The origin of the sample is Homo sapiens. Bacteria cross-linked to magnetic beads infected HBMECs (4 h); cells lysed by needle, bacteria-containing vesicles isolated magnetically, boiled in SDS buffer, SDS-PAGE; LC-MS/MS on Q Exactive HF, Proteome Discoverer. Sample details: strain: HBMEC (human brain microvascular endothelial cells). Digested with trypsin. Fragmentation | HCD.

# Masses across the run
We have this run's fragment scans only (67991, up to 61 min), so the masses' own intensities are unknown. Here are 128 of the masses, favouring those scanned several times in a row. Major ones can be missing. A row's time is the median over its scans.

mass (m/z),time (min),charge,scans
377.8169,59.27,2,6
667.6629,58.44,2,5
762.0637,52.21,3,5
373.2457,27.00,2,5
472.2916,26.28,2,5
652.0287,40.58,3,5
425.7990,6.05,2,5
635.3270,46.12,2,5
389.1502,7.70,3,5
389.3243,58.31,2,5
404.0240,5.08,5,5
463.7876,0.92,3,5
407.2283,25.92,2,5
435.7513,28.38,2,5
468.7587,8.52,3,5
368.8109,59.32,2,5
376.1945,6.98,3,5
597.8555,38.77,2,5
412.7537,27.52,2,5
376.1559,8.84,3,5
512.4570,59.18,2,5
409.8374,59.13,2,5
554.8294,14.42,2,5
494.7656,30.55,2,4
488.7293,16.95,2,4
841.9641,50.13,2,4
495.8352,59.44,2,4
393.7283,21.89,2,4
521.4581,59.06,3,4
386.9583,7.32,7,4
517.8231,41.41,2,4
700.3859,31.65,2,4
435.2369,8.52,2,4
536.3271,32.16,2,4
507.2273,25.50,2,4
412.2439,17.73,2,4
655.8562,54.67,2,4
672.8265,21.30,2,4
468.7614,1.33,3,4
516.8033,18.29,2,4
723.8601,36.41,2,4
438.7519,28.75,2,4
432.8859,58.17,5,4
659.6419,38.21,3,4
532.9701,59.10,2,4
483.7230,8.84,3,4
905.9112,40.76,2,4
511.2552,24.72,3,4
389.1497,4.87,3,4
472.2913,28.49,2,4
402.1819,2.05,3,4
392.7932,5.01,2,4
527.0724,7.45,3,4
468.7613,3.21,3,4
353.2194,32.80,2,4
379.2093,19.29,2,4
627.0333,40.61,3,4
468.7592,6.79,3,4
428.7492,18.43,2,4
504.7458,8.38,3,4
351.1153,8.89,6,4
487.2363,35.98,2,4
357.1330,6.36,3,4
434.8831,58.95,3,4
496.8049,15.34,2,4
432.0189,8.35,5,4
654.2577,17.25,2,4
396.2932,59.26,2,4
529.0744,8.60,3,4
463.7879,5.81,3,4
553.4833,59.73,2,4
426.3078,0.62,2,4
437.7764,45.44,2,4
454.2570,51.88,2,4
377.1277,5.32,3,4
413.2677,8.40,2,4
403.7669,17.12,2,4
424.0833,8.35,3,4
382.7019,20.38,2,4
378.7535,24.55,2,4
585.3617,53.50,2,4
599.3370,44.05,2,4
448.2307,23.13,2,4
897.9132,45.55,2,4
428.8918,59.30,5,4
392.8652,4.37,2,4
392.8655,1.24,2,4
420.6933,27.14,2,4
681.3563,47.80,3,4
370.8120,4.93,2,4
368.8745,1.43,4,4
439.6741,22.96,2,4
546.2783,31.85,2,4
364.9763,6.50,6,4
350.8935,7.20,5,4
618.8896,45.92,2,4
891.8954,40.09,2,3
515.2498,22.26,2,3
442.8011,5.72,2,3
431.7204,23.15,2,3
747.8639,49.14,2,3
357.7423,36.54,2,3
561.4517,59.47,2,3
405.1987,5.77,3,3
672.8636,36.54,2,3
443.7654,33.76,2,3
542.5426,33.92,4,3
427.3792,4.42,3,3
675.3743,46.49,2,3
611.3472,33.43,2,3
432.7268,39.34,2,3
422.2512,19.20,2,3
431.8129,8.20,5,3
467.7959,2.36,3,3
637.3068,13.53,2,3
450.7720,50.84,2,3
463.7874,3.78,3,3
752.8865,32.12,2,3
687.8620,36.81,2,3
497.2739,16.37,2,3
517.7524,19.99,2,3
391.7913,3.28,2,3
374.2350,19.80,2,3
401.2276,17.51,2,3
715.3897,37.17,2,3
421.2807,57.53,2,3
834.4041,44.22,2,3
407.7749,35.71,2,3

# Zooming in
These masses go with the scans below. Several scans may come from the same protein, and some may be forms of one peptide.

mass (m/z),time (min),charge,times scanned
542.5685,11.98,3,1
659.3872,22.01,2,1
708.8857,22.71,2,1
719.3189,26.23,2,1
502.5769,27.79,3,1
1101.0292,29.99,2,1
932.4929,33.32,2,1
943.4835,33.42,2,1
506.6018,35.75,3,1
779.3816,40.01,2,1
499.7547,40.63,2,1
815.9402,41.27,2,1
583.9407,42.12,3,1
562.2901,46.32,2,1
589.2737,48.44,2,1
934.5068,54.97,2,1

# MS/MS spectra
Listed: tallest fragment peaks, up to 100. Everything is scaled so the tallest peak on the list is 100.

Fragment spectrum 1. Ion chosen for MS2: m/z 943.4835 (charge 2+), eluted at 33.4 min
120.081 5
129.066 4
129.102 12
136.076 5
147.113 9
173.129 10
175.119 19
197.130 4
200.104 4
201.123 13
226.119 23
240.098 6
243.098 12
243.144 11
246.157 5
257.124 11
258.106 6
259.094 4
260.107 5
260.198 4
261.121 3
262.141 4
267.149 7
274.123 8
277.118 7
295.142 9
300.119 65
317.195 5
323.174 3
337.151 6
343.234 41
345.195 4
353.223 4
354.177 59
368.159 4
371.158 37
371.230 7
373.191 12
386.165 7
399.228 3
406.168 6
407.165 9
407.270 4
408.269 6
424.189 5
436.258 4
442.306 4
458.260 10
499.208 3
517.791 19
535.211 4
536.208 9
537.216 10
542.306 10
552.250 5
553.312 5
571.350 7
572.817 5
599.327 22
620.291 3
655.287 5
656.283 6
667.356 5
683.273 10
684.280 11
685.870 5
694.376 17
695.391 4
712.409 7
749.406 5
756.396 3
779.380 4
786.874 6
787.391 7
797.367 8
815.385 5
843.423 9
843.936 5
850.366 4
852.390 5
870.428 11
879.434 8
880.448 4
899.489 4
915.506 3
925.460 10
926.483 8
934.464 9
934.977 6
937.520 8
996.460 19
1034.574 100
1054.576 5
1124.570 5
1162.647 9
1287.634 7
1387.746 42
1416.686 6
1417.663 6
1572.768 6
Peak annotations: no assignments
Proposed peptides: not identified

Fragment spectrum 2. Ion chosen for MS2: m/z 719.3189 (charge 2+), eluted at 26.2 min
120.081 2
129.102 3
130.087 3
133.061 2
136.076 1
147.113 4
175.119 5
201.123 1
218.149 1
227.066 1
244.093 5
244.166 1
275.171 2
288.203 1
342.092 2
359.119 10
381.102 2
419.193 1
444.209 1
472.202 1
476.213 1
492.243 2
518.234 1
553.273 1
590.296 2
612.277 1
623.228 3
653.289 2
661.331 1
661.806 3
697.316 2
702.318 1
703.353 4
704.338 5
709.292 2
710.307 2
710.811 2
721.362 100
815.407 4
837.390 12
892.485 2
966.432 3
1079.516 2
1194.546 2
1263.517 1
Peak annotations: {"y1+": 147.113, "y2+": 218.149, "y3+": 275.171, "y6+": 590.296, "y7+": 661.331, "y9+": 815.407, "y10+": 966.432, "y11+": 1079.516, "y12+": 1194.546, "y13++": 661.806, "b2+": 244.093, "b3+": 359.119, "b4+": 472.202, "b5+": 623.228, "y1-H2O+": 129.102, "y1-NH3+": 130.087, "y2-NH3+": 201.123, "y5-NH3+": 476.213, "y13-NH3++": 653.289, "b2-NH3+": 227.066, "b3-NH3+": 342.092, "a4+": 444.209, "parent-H2O++": 710.307, "parent-NH3++": 710.811}
Proposed peptides:
1. DQDLEPGAPSMGAK and a sodium ion in place of a proton (+21.982 Da), position not fixed by the fragments	90%
From: Bifunctional glutamate/proline--tRNA ligase (EPRS1, P07814)

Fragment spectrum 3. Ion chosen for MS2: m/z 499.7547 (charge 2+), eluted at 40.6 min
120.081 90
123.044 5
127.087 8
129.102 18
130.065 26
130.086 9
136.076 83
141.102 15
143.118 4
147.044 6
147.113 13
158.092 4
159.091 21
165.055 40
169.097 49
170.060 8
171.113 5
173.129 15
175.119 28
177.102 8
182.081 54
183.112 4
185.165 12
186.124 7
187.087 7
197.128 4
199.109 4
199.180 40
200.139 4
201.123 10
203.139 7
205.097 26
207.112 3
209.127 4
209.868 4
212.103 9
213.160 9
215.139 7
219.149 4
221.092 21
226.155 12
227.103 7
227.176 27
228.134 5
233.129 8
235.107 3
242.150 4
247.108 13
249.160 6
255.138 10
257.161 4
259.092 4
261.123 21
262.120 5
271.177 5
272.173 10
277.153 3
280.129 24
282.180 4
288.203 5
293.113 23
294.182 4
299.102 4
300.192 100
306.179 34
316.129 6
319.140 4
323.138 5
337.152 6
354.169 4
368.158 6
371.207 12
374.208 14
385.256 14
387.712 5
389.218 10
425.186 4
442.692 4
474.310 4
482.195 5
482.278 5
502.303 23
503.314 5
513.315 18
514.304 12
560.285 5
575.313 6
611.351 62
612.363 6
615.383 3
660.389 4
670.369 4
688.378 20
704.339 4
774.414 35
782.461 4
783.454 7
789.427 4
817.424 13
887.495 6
Peak annotations: {"y1+": 182.081, "b2+": 226.155, "b3+": 389.218, "b4+": 502.303, "b5+": 688.378, "b6+": 817.424, "y2-H2O+": 293.113, "b2-NH3+": 209.127, "b3-H2O+": 371.207, "b5-H2O+": 670.369, "a4+": 474.310, "a5+": 660.389, "a6+": 789.427, "int PYI": 374.208, "int PYIW": 560.285, "immonium Y": 136.076, "immonium W": 159.091}
Proposed peptides:
1. KPYIWEY	95%
From: Bifunctional glutamate/proline--tRNA ligase (EPRS1, P07814)

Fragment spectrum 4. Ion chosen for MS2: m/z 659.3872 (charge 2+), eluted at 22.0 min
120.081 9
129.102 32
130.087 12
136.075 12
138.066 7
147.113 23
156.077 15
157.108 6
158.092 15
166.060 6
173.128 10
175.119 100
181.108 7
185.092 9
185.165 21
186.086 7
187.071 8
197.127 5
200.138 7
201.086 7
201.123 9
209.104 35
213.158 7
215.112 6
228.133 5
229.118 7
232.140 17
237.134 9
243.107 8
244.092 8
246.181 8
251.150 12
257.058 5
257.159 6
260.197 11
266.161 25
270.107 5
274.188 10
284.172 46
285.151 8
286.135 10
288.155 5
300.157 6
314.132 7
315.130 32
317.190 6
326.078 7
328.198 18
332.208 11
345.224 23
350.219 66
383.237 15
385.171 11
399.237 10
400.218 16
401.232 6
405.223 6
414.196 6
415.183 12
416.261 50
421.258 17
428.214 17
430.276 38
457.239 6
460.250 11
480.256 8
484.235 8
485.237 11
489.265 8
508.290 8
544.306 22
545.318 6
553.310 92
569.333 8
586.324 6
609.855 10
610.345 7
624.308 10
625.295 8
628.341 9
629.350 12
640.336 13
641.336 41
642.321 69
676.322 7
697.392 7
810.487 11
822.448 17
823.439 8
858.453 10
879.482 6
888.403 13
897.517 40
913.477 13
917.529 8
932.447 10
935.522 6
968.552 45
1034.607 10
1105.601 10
Peak annotations: {"y1+": 147.113, "y2+": 284.172, "y3+": 383.237, "y5+": 569.333, "y6+": 697.392, "y7+": 810.487, "y8+": 897.517, "y9+": 968.552, "y10+": 1105.601, "y10++": 553.310, "y11++": 609.855, "b2+": 213.158, "b3+": 350.219, "b4+": 421.258, "b5+": 508.290, "b9+": 935.522, "b10+": 1034.607, "b11++": 586.324, "y1-H2O+": 129.102, "y1-NH3+": 130.087, "y2-H2O+": 266.161, "y10-H2O++": 544.306, "b3-H2O+": 332.208, "b9-H2O+": 917.529, "a2+": 185.165, "int ASLQ": 400.218}
Proposed peptides:
1. VLHASLQSVVHK	99%
From: Exosome complex component RRP42 (EXOSC7, Q15024)

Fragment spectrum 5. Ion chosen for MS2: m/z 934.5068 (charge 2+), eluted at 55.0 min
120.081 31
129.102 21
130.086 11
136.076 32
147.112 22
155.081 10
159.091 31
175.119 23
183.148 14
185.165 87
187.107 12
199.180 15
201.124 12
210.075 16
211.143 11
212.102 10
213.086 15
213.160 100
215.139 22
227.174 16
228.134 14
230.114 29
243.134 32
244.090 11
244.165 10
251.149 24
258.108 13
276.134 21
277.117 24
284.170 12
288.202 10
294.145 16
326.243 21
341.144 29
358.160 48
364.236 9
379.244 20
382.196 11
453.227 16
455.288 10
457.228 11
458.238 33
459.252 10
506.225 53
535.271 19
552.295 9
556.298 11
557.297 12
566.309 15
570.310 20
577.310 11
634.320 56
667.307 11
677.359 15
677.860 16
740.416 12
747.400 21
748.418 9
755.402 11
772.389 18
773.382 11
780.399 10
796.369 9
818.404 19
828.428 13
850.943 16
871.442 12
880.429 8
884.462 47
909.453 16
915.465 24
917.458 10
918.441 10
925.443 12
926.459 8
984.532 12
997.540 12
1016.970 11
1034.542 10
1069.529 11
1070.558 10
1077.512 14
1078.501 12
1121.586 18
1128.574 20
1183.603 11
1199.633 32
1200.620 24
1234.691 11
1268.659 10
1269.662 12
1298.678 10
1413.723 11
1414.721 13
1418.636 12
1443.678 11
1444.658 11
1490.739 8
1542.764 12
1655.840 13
Peak annotations: {"y2+": 294.145, "y4+": 506.225, "y5+": 634.320, "y6+": 747.400, "y7+": 884.462, "y8+": 997.540, "y9+": 1128.574, "y10+": 1199.633, "y11+": 1298.678, "y12+": 1413.723, "y13+": 1542.764, "y14+": 1655.840, "y14++": 828.428, "b2+": 213.160, "b3+": 326.243, "b4+": 455.288, "b5+": 570.310, "b7+": 740.416, "b8+": 871.442, "b9+": 984.532, "b10+": 1121.586, "b11+": 1234.691, "y2-H2O+": 276.134, "y2-NH3+": 277.117, "b5-H2O+": 552.295, "a2+": 185.165, "int PDQ": 341.144, "int LED": 358.160, "int LHI": 364.236, "int HIK": 379.244, "int AMLH": 453.227, "int LEDV": 457.228, "immonium F": 120.081, "y12+ 13C": 1414.721}
Proposed peptides:
1. VILEDVAMLHIKPDQF	99%
From: Bifunctional glutamate/proline--tRNA ligase (EPRS1, P07814)

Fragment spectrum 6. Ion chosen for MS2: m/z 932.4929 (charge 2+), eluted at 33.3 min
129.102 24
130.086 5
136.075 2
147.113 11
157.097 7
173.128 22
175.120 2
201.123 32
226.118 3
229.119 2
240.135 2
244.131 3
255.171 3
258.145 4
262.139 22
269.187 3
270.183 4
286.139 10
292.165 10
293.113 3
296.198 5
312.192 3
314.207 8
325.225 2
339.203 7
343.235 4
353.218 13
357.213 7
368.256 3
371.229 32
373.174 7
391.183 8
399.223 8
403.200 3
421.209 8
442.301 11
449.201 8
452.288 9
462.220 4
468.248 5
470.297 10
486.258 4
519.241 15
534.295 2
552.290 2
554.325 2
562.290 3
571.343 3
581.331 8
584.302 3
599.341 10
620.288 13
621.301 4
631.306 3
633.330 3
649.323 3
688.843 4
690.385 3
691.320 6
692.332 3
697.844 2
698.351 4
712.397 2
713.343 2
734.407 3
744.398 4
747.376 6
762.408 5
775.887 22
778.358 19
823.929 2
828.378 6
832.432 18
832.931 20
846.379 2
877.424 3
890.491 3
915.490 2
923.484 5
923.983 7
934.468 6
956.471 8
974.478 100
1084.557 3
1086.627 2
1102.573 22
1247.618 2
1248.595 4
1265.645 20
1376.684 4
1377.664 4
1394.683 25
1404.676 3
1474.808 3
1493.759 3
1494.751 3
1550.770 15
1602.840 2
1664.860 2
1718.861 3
Peak annotations: {"y1+": 147.113, "y2+": 262.139, "y3+": 391.183, "y4+": 462.220, "y5+": 519.241, "y6+": 620.288, "y7+": 691.320, "y8+": 778.358, "y9+": 877.424, "y10+": 974.478, "y11+": 1102.573, "y12+": 1265.645, "y13+": 1394.683, "y13++": 697.844, "y14+": 1493.759, "y14++": 747.376, "y15+": 1550.770, "y15++": 775.887, "y16++": 832.432, "b2+": 201.123, "b3+": 314.207, "b4+": 371.229, "b5+": 470.297, "b6+": 599.341, "b7+": 762.408, "b8+": 890.491, "b10+": 1086.627, "b16+": 1602.840, "y1-H2O+": 129.102, "y1-NH3+": 130.086, "y2-H2O+": 244.131, "y3-H2O+": 373.174, "y10-H2O+": 956.471, "y11-H2O+": 1084.557, "y12-H2O+": 1247.618, "y13-NH3+": 1377.664, "y13-H2O++": 688.843, "b3-H2O+": 296.198, "b4-H2O+": 353.218, "b5-H2O+": 452.288, "b6-H2O+": 581.331, "b7-H2O+": 744.398, "a2+": 173.128, "a4+": 343.235, "a5+": 442.301, "a6+": 571.343, "a7+": 734.407, "parent-H2O++": 923.484, "parent-NH3++": 923.983, "int GV": 157.097, "int VE": 229.119, "int VSA-H2O": 240.135, "int VSA": 258.145, "int IGV": 270.183, "int GVE": 286.139, "int YK": 292.165, "int EY": 293.113, "int KPV": 325.225, "int IGVE": 399.223, "int EYK-H2O": 403.200, "int EYK": 421.209, "int GVEY": 449.201, "immonium Y": 136.075, "y13++ 13C": 698.351, "y16++ 13C": 832.931, "y14+ 13C": 1494.751}
Proposed peptides:
1. SLIGVEYKPVSATGAEDK	99%
From: Bifunctional glutamate/proline--tRNA ligase (EPRS1, P07814)

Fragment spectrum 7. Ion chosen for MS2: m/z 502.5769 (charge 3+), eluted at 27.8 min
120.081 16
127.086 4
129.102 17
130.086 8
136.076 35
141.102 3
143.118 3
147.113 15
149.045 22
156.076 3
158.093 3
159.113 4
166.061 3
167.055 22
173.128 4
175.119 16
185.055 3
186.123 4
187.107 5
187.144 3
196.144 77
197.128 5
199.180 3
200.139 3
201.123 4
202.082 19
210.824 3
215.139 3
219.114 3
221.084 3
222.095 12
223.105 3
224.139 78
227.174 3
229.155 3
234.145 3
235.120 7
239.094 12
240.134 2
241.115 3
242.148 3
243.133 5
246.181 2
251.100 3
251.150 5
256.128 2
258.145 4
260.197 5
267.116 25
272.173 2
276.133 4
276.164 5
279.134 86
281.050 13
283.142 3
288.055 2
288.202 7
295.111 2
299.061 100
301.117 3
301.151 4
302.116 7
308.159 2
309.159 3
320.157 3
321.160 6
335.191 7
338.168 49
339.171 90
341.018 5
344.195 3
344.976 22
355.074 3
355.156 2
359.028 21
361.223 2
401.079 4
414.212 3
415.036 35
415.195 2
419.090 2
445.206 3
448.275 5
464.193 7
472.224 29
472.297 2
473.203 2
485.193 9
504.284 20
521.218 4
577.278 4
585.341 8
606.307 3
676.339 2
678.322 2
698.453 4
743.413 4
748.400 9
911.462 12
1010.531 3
Peak annotations: {"y1+": 147.113, "y2+": 234.145, "y3+": 335.191, "y4+": 448.275, "y5+": 585.341, "y6+": 748.400, "y7+": 911.462, "y8+": 1010.531, "y10++": 606.307, "b2+": 295.111, "y1-H2O+": 129.102, "y1-NH3+": 130.086, "a2+": 267.116, "immonium Y": 136.076}
Proposed peptides:
1. MYSNVYYHITSK	90%
From: Chromosome alignment-maintaining phosphoprotein 1 (CHAMP1, Q96JM3)

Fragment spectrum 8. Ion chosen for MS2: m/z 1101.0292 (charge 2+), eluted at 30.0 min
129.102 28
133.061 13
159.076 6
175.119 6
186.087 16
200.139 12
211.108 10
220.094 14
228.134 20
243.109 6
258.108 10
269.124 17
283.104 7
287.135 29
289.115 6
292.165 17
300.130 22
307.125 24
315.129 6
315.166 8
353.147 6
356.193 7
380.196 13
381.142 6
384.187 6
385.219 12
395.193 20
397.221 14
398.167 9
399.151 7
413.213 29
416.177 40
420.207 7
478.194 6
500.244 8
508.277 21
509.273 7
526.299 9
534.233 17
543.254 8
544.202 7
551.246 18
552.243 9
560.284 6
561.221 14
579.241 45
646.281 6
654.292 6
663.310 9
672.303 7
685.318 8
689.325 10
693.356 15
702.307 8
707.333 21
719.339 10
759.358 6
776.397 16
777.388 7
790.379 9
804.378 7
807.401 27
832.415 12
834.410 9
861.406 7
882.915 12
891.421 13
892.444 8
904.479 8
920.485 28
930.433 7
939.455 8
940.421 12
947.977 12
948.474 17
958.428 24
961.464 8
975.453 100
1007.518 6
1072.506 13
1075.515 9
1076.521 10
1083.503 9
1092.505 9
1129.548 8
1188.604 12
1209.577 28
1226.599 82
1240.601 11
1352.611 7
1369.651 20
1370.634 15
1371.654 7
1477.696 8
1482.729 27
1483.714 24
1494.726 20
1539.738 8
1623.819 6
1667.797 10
Peak annotations: {"y1+": 133.061, "y2+": 220.094, "y3+": 307.125, "y4+": 420.207, "y7+": 719.339, "y8+": 832.415, "y9+": 961.464, "y11+": 1129.548, "y12+": 1226.599, "y15+": 1494.726, "b2+": 159.076, "b3+": 287.135, "b4+": 416.177, "b5+": 579.241, "b6+": 707.333, "b7+": 804.378, "b8+": 861.406, "b9+": 975.453, "b10+": 1072.506, "b12+": 1240.601, "b13+": 1369.651, "b13++": 685.318, "b14+": 1482.729, "b15+": 1539.738, "b16+": 1667.797, "b16++": 834.410, "b17++": 891.421, "b18++": 947.977, "y3-H2O+": 289.115, "y7-NH3+": 702.307, "y12-NH3+": 1209.577, "y15-NH3+": 1477.696, "b3-H2O+": 269.124, "b4-H2O+": 398.167, "b4-NH3+": 399.151, "b5-H2O+": 561.221, "b6-H2O+": 689.325, "b9-NH3+": 958.428, "b13-NH3+": 1352.611, "b17-NH3++": 882.915, "b18-NH3++": 939.455, "a5+": 551.246, "a7+": 776.397, "parent-NH3++": 1092.505, "int GQ": 186.087, "int NI-CO": 200.139, "int NI": 228.134, "int QN": 243.109, "int QE": 258.108, "int YK": 292.165, "int GQN": 300.130, "int GQE": 315.129, "int NIS": 315.166, "int QNI": 356.193, "int NPPA": 380.196, "int PPAE": 395.193, "int KPGN": 397.221, "int IGQN": 413.213, "int GQEY": 478.194, "int PPAEI": 508.277, "b18++ 13C": 948.474}
Proposed peptides:
1. TGQEYKPGNPPAEIGQNISSN	99%
From: Bifunctional glutamate/proline--tRNA ligase (EPRS1, P07814)

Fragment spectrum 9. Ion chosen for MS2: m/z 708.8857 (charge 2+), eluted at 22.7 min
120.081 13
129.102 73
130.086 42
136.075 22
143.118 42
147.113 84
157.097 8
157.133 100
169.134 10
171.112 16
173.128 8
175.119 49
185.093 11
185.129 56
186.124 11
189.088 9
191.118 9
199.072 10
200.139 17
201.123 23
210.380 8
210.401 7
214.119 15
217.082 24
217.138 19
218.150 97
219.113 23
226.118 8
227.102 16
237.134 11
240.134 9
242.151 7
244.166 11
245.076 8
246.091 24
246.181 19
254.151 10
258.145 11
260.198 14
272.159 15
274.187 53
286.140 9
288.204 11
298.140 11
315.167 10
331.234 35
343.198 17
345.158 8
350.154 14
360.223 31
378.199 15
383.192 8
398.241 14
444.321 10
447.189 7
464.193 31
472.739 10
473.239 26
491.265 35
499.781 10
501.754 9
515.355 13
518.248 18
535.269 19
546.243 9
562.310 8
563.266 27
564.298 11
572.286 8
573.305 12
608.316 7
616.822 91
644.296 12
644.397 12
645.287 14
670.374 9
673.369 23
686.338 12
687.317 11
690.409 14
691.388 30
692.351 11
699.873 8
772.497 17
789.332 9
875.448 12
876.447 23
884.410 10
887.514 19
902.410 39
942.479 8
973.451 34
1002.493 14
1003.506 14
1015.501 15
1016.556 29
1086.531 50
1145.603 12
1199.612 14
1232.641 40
Peak annotations: {"y1+": 147.113, "y2+": 218.150, "y3+": 331.234, "y4+": 444.321, "y5+": 515.355, "y6+": 644.397, "y7+": 772.497, "y8+": 887.514, "y9+": 1016.556, "y10+": 1145.603, "y10++": 573.305, "y11+": 1232.641, "y11++": 616.822, "y12++": 673.369, "b2+": 185.129, "b3+": 272.159, "b8+": 902.410, "b9+": 973.451, "b10+": 1086.531, "b11+": 1199.612, "y1-H2O+": 129.102, "y1-NH3+": 130.086, "y2-H2O+": 200.139, "y2-NH3+": 201.123, "y9-H2O++": 499.781, "y10-H2O++": 564.298, "b3-H2O+": 254.151, "b4-H2O+": 383.192, "a2+": 157.133, "a3+": 244.166, "parent-H2O++": 699.873, "int SE-CO": 189.088, "int SE-H2O": 199.072, "int SE": 217.082, "int KE-H2O": 240.134, "int ED": 245.076, "int KE": 258.145}
Proposed peptides:
1. ALSEEDKEALIAK	99%
From: Bifunctional glutamate/proline--tRNA ligase (EPRS1, P07814)

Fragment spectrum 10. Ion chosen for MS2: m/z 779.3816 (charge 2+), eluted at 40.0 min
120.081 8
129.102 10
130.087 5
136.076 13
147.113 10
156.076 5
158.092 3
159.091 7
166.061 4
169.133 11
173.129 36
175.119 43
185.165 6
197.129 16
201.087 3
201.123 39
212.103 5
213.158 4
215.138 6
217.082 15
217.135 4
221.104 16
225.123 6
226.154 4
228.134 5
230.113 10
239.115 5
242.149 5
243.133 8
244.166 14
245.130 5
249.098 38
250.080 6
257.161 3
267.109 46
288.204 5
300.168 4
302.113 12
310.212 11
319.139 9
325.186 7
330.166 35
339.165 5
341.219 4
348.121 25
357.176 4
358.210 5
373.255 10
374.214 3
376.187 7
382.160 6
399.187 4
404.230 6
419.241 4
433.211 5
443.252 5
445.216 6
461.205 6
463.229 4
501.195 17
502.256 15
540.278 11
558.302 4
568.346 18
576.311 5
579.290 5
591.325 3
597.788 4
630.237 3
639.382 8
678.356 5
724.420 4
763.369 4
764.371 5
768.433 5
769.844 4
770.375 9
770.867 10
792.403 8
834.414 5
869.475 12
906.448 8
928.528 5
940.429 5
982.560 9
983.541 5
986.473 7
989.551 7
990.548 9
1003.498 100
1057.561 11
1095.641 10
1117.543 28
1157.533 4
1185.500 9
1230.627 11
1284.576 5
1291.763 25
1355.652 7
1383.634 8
Peak annotations: {"y1+": 175.119, "y3+": 373.255, "y9+": 928.528, "y10+": 1057.561, "y11++": 597.788, "b2+": 201.123, "b4+": 501.195, "b5+": 630.237, "b11+": 1185.500, "b12+": 1284.576, "b13+": 1383.634, "y1-NH3+": 158.092, "y2-NH3+": 257.161, "a2+": 173.129, "parent-H2O++": 770.375, "parent-NH3++": 770.867, "int VAA": 242.149, "immonium Y": 136.076}
Proposed peptides:
1. SLYDEVAAQGEVVR + a sodium ion in place of a proton (+21.982 Da) (site open)	90%
From: Bifunctional glutamate/proline--tRNA ligase (EPRS1, P07814)

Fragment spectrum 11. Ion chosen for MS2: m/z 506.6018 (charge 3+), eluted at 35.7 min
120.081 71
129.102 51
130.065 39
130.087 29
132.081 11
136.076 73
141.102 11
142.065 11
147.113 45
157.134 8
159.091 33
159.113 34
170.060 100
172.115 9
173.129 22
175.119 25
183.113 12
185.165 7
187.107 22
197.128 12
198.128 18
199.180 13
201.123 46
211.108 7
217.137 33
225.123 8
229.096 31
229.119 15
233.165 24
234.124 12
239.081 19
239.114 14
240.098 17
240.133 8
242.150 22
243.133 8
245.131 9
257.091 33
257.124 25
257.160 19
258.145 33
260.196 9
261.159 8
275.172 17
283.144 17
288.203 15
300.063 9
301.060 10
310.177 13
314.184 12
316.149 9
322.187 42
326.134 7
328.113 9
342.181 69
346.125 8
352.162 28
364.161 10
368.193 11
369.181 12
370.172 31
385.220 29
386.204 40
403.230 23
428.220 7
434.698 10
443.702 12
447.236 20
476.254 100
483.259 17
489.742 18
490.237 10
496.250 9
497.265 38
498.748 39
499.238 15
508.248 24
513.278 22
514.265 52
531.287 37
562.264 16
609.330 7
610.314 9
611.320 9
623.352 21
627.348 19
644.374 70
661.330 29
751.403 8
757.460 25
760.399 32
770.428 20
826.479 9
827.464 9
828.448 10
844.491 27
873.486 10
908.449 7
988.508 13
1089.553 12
Peak annotations: {"y1+": 147.113, "y2+": 310.177, "y3+": 447.236, "y4+": 562.264, "y5+": 661.330, "y6+": 760.399, "y7+": 873.486, "y8+": 988.508, "y9+": 1089.553, "b2+": 201.123, "y1-H2O+": 129.102, "y1-NH3+": 130.087, "b2-H2O+": 183.113, "a2+": 173.129, "immonium Y": 136.076}
Proposed peptides:
1. ISVETDIVVDHYK	99%
From: Heat shock protein 75 kDa, mitochondrial (TRAP1, Q12931)

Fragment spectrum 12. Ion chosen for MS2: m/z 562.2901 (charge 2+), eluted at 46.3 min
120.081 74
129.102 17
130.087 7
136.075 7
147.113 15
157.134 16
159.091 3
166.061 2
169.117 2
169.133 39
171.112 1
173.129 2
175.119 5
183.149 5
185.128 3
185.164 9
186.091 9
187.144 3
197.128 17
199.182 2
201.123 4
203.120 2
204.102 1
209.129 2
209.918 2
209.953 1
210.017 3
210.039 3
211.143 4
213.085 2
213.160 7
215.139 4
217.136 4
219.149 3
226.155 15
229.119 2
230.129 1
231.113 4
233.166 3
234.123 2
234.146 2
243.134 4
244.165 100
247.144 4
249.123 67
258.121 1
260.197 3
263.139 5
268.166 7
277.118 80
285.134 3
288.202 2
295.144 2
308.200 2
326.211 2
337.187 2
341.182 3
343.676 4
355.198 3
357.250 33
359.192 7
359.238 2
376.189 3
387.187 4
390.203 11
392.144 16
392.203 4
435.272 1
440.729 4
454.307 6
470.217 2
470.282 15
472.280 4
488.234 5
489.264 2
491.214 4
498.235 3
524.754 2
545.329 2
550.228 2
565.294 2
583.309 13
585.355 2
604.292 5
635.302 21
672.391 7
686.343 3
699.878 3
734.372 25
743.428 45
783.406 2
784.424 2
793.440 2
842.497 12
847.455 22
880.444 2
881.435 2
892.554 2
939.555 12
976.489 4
Peak annotations: {"y1+": 147.113, "y2+": 244.165, "y3+": 359.192, "y4+": 488.234, "y5+": 635.302, "y6+": 734.372, "y7+": 847.455, "y8+": 976.489, "b2+": 277.118, "b3+": 390.203, "y1-H2O+": 129.102, "y1-NH3+": 130.087, "y2-H2O+": 226.155, "y3-H2O+": 341.182, "a2+": 249.123, "int IV-CO": 185.164, "int DP": 213.085, "int IV": 213.160, "int EI-CO": 215.139, "int VF-CO": 219.149, "int EI": 243.134, "int VF": 247.144, "int VFE": 376.189, "int FED": 392.144, "int VFED": 491.214, "immonium F": 120.081}
Proposed peptides:
1. FEIVFEDPK	99%
From: Bifunctional glutamate/proline--tRNA ligase (EPRS1, P07814)

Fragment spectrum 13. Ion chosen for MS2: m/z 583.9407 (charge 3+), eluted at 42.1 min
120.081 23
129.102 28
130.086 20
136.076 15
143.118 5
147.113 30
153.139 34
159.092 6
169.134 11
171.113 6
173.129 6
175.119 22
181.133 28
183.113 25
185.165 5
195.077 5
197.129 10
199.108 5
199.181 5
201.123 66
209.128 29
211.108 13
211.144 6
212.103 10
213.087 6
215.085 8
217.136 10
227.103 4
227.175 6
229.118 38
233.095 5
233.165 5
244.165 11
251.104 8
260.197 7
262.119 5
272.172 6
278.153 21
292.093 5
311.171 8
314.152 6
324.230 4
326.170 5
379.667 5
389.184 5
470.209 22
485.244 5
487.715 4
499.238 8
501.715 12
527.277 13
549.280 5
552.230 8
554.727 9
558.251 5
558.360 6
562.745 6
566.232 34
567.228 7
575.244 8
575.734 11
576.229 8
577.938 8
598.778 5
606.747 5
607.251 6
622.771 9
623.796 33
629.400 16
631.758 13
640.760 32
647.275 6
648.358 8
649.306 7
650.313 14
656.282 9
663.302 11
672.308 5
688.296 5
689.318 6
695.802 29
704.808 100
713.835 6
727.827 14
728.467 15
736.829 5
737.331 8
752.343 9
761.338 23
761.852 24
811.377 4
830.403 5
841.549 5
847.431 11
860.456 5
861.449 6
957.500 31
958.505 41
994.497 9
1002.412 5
Peak annotations: {"y1+": 147.113, "y2+": 278.153, "y10++": 606.747, "y11++": 656.282, "y12++": 704.808, "y12+++": 470.209, "b2+": 229.118, "y1-H2O+": 129.102, "y1-NH3+": 130.086, "y3-H2O+": 389.184, "y5-NH3+": 647.275, "y12-H2O++": 695.802, "y13-H2O++": 752.343, "b2-H2O+": 211.108, "a2+": 201.123, "parent-H2O+++": 577.938, "int PVN": 311.171, "y10++ 13C": 607.251}
Proposed peptides:
1. EVIPVNVPEAQEEMK with a calcium ion in place of two protons (+37.947 Da) (unlocalised)	40%
From: Bifunctional glutamate/proline--tRNA ligase (EPRS1, P07814), if the peptide is right

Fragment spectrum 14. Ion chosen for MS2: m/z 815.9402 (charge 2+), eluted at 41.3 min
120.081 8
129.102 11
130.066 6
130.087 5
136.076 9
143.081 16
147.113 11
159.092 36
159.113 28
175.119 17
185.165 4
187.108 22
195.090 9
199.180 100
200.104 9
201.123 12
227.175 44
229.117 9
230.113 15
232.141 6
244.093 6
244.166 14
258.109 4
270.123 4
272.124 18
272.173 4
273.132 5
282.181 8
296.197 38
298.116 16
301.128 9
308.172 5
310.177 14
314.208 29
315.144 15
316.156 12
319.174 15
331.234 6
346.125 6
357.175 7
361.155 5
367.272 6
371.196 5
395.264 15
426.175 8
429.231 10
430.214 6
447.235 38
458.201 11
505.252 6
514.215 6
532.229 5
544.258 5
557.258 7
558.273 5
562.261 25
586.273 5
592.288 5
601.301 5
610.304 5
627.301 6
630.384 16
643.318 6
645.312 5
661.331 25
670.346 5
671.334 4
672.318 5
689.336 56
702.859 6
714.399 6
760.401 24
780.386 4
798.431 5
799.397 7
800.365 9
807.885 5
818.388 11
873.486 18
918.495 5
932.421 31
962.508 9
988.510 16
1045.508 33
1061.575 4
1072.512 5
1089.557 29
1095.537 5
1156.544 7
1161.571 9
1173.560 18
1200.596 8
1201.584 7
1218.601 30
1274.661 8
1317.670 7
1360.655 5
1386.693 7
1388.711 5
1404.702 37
Against scan 11, this peptide measures about 113.08 Da heavier. Shared peaks include scan 11's y2+, y3+, y4+, y5+, y6+, y7+, y8+ and y9+. Shifted by that mass: that scan's b2+ to 314.208 (b3+ here).
Peak annotations: {"y1+": 147.113, "y2+": 310.177, "y3+": 447.235, "y4+": 562.261, "y5+": 661.331, "y6+": 760.401, "y7+": 873.486, "y8+": 988.510, "y9+": 1089.557, "y10+": 1218.601, "y11+": 1317.670, "y12+": 1404.702, "y12++": 702.859, "b2+": 227.175, "b3+": 314.208, "y1-H2O+": 129.102, "y1-NH3+": 130.087, "y4-H2O+": 544.258, "y5-H2O+": 643.318, "y10-H2O+": 1200.596, "y10-NH3+": 1201.584, "y12-H2O+": 1386.693, "b3-H2O+": 296.197, "b4-H2O+": 395.264, "a2+": 199.180, "int SV-CO": 159.113, "int SV": 187.108, "int IS": 201.123, "int VE": 229.117, "int HY-CO": 273.132, "int HY": 301.128, "int ETD": 346.125, "int ISVE": 429.231, "immonium Y": 136.076}
Proposed peptides:
1. LISVETDIVVDHYK	99%
From: Heat shock protein 75 kDa, mitochondrial (TRAP1, Q12931)
Likely interfering peptide: AAEWQLDQPSWSGR, charge 2, m/z 815.89; its peaks: b2+ 143.081, y1+ 175.119, y2+ 232.141, b3+ 272.124, y3+ 319.174, b4+ 458.201, y4+ 505.252, y5+ 592.288, y6+ 689.336, y8+ 932.421, y9+ 1045.508, y10+ 1173.560

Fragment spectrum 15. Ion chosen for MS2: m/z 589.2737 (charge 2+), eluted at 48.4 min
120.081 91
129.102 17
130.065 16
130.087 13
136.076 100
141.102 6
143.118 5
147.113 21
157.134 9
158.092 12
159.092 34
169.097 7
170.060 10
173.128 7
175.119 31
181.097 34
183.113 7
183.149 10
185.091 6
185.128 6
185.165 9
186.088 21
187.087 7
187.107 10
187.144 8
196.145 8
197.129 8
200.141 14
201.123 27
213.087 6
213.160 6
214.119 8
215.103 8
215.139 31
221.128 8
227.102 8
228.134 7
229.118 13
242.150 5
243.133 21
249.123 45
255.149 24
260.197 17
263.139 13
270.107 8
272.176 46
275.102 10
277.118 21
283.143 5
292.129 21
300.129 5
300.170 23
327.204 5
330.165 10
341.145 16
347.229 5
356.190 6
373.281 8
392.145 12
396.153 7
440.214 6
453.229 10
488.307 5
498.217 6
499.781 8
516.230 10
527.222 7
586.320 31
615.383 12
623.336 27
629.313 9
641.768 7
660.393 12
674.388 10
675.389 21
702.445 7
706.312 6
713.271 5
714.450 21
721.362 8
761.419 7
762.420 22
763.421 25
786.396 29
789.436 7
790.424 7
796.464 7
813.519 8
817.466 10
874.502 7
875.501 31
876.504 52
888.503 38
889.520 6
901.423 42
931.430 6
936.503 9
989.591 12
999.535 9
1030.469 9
Peak annotations: {"y1+": 175.119, "y3+": 453.229, "y5+": 623.336, "y6+": 786.396, "y7+": 901.423, "y8+": 1030.469, "b2+": 277.118, "b3+": 392.145, "y1-NH3+": 158.092, "a2+": 249.123, "immonium F": 120.081, "immonium Y": 136.076}
Proposed peptides:
1. FEDYGLFMR	99%
From: Heat shock protein 75 kDa, mitochondrial (TRAP1, Q12931)

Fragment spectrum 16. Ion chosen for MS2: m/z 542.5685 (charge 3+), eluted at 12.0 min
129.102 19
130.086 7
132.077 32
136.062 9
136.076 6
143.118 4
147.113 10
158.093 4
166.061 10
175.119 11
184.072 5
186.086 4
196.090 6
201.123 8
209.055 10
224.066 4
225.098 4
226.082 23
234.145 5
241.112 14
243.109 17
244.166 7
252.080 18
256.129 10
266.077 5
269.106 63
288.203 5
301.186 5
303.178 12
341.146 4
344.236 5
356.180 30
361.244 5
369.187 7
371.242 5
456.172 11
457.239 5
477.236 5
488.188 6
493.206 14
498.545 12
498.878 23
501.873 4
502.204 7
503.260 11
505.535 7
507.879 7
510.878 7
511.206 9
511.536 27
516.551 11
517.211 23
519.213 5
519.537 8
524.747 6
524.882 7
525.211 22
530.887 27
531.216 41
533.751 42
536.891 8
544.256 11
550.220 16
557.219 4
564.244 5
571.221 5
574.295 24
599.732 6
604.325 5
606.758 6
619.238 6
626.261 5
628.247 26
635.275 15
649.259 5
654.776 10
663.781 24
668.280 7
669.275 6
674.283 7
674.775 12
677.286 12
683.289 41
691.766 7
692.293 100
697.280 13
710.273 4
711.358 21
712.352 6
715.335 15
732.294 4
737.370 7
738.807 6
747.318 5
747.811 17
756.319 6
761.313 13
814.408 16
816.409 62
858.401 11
Peak annotations: {"y1+": 147.113, "y2+": 244.166, "y3+": 301.186, "y7+": 710.273, "y12++": 550.220, "y13++": 606.758, "y14++": 635.275, "y15++": 663.781, "y16++": 692.293, "y17++": 756.319, "b2+": 243.109, "y1-H2O+": 129.102, "y1-NH3+": 130.086, "y14-H2O++": 626.261, "y15-H2O++": 654.776, "y16-H2O++": 683.289, "y17-H2O++": 747.318, "y17-NH3++": 747.811, "b2-H2O+": 225.098, "b2-NH3+": 226.082, "parent-NH3+++": 536.891, "int GAG": 186.086}
Proposed peptides:
1. NQGGGLSSSGAGEGQGPK with a calcium ion in place of two protons (+37.947 Da); the site is not settled	90%
From: Bifunctional glutamate/proline--tRNA ligase (EPRS1, P07814)

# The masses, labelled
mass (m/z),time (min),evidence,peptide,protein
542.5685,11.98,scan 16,NQGGGLSSSGAGEGQGPK with a calcium ion in place of two protons (+37.947 Da); the site is not settled,EPRS1
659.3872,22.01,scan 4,VLHASLQSVVHK,EXOSC7
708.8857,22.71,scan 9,ALSEEDKEALIAK,EPRS1
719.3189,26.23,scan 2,DQDLEPGAPSMGAK + a sodium ion in place of a proton (+21.982 Da) (site open),EPRS1
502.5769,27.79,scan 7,MYSNVYYHITSK,CHAMP1
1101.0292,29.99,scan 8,TGQEYKPGNPPAEIGQNISSN,EPRS1
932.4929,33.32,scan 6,SLIGVEYKPVSATGAEDK,EPRS1
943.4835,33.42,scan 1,unknown,-
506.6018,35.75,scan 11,ISVETDIVVDHYK,TRAP1
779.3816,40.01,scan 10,"SLYDEVAAQGEVVR and a sodium ion in place of a proton (+21.982 Da), position not fixed by the fragments",EPRS1
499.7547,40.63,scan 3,KPYIWEY,EPRS1
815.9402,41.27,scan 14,LISVETDIVVDHYK,TRAP1
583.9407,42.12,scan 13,EVIPVNVPEAQEEMK with a calcium ion in place of two protons (+37.947 Da); the site is not settled (only a guess),"EPRS1, if the peptide is right"
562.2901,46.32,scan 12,FEIVFEDPK,EPRS1
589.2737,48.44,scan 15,FEDYGLFMR,TRAP1
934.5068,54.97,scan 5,VILEDVAMLHIKPDQF,EPRS1

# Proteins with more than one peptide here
- Scans 2, 3, 5, 6, 8, 9, 10, 12 and 16: 9 peptides of Bifunctional glutamate/proline--tRNA ligase (EPRS1, P07814). These scans cover residues 251-266, 417-423, 795-815, 825-838, 944-961, 992-1009, 1252-1260, 1314-1326 and 1464-1477 of its 1512 residues. Scan 13 may belong here too.
- Scans 11, 14 and 15: 3 peptides of Heat shock protein 75 kDa, mitochondrial (TRAP1, Q12931). These scans cover residues 441-449 and 547-560 of its 704 residues.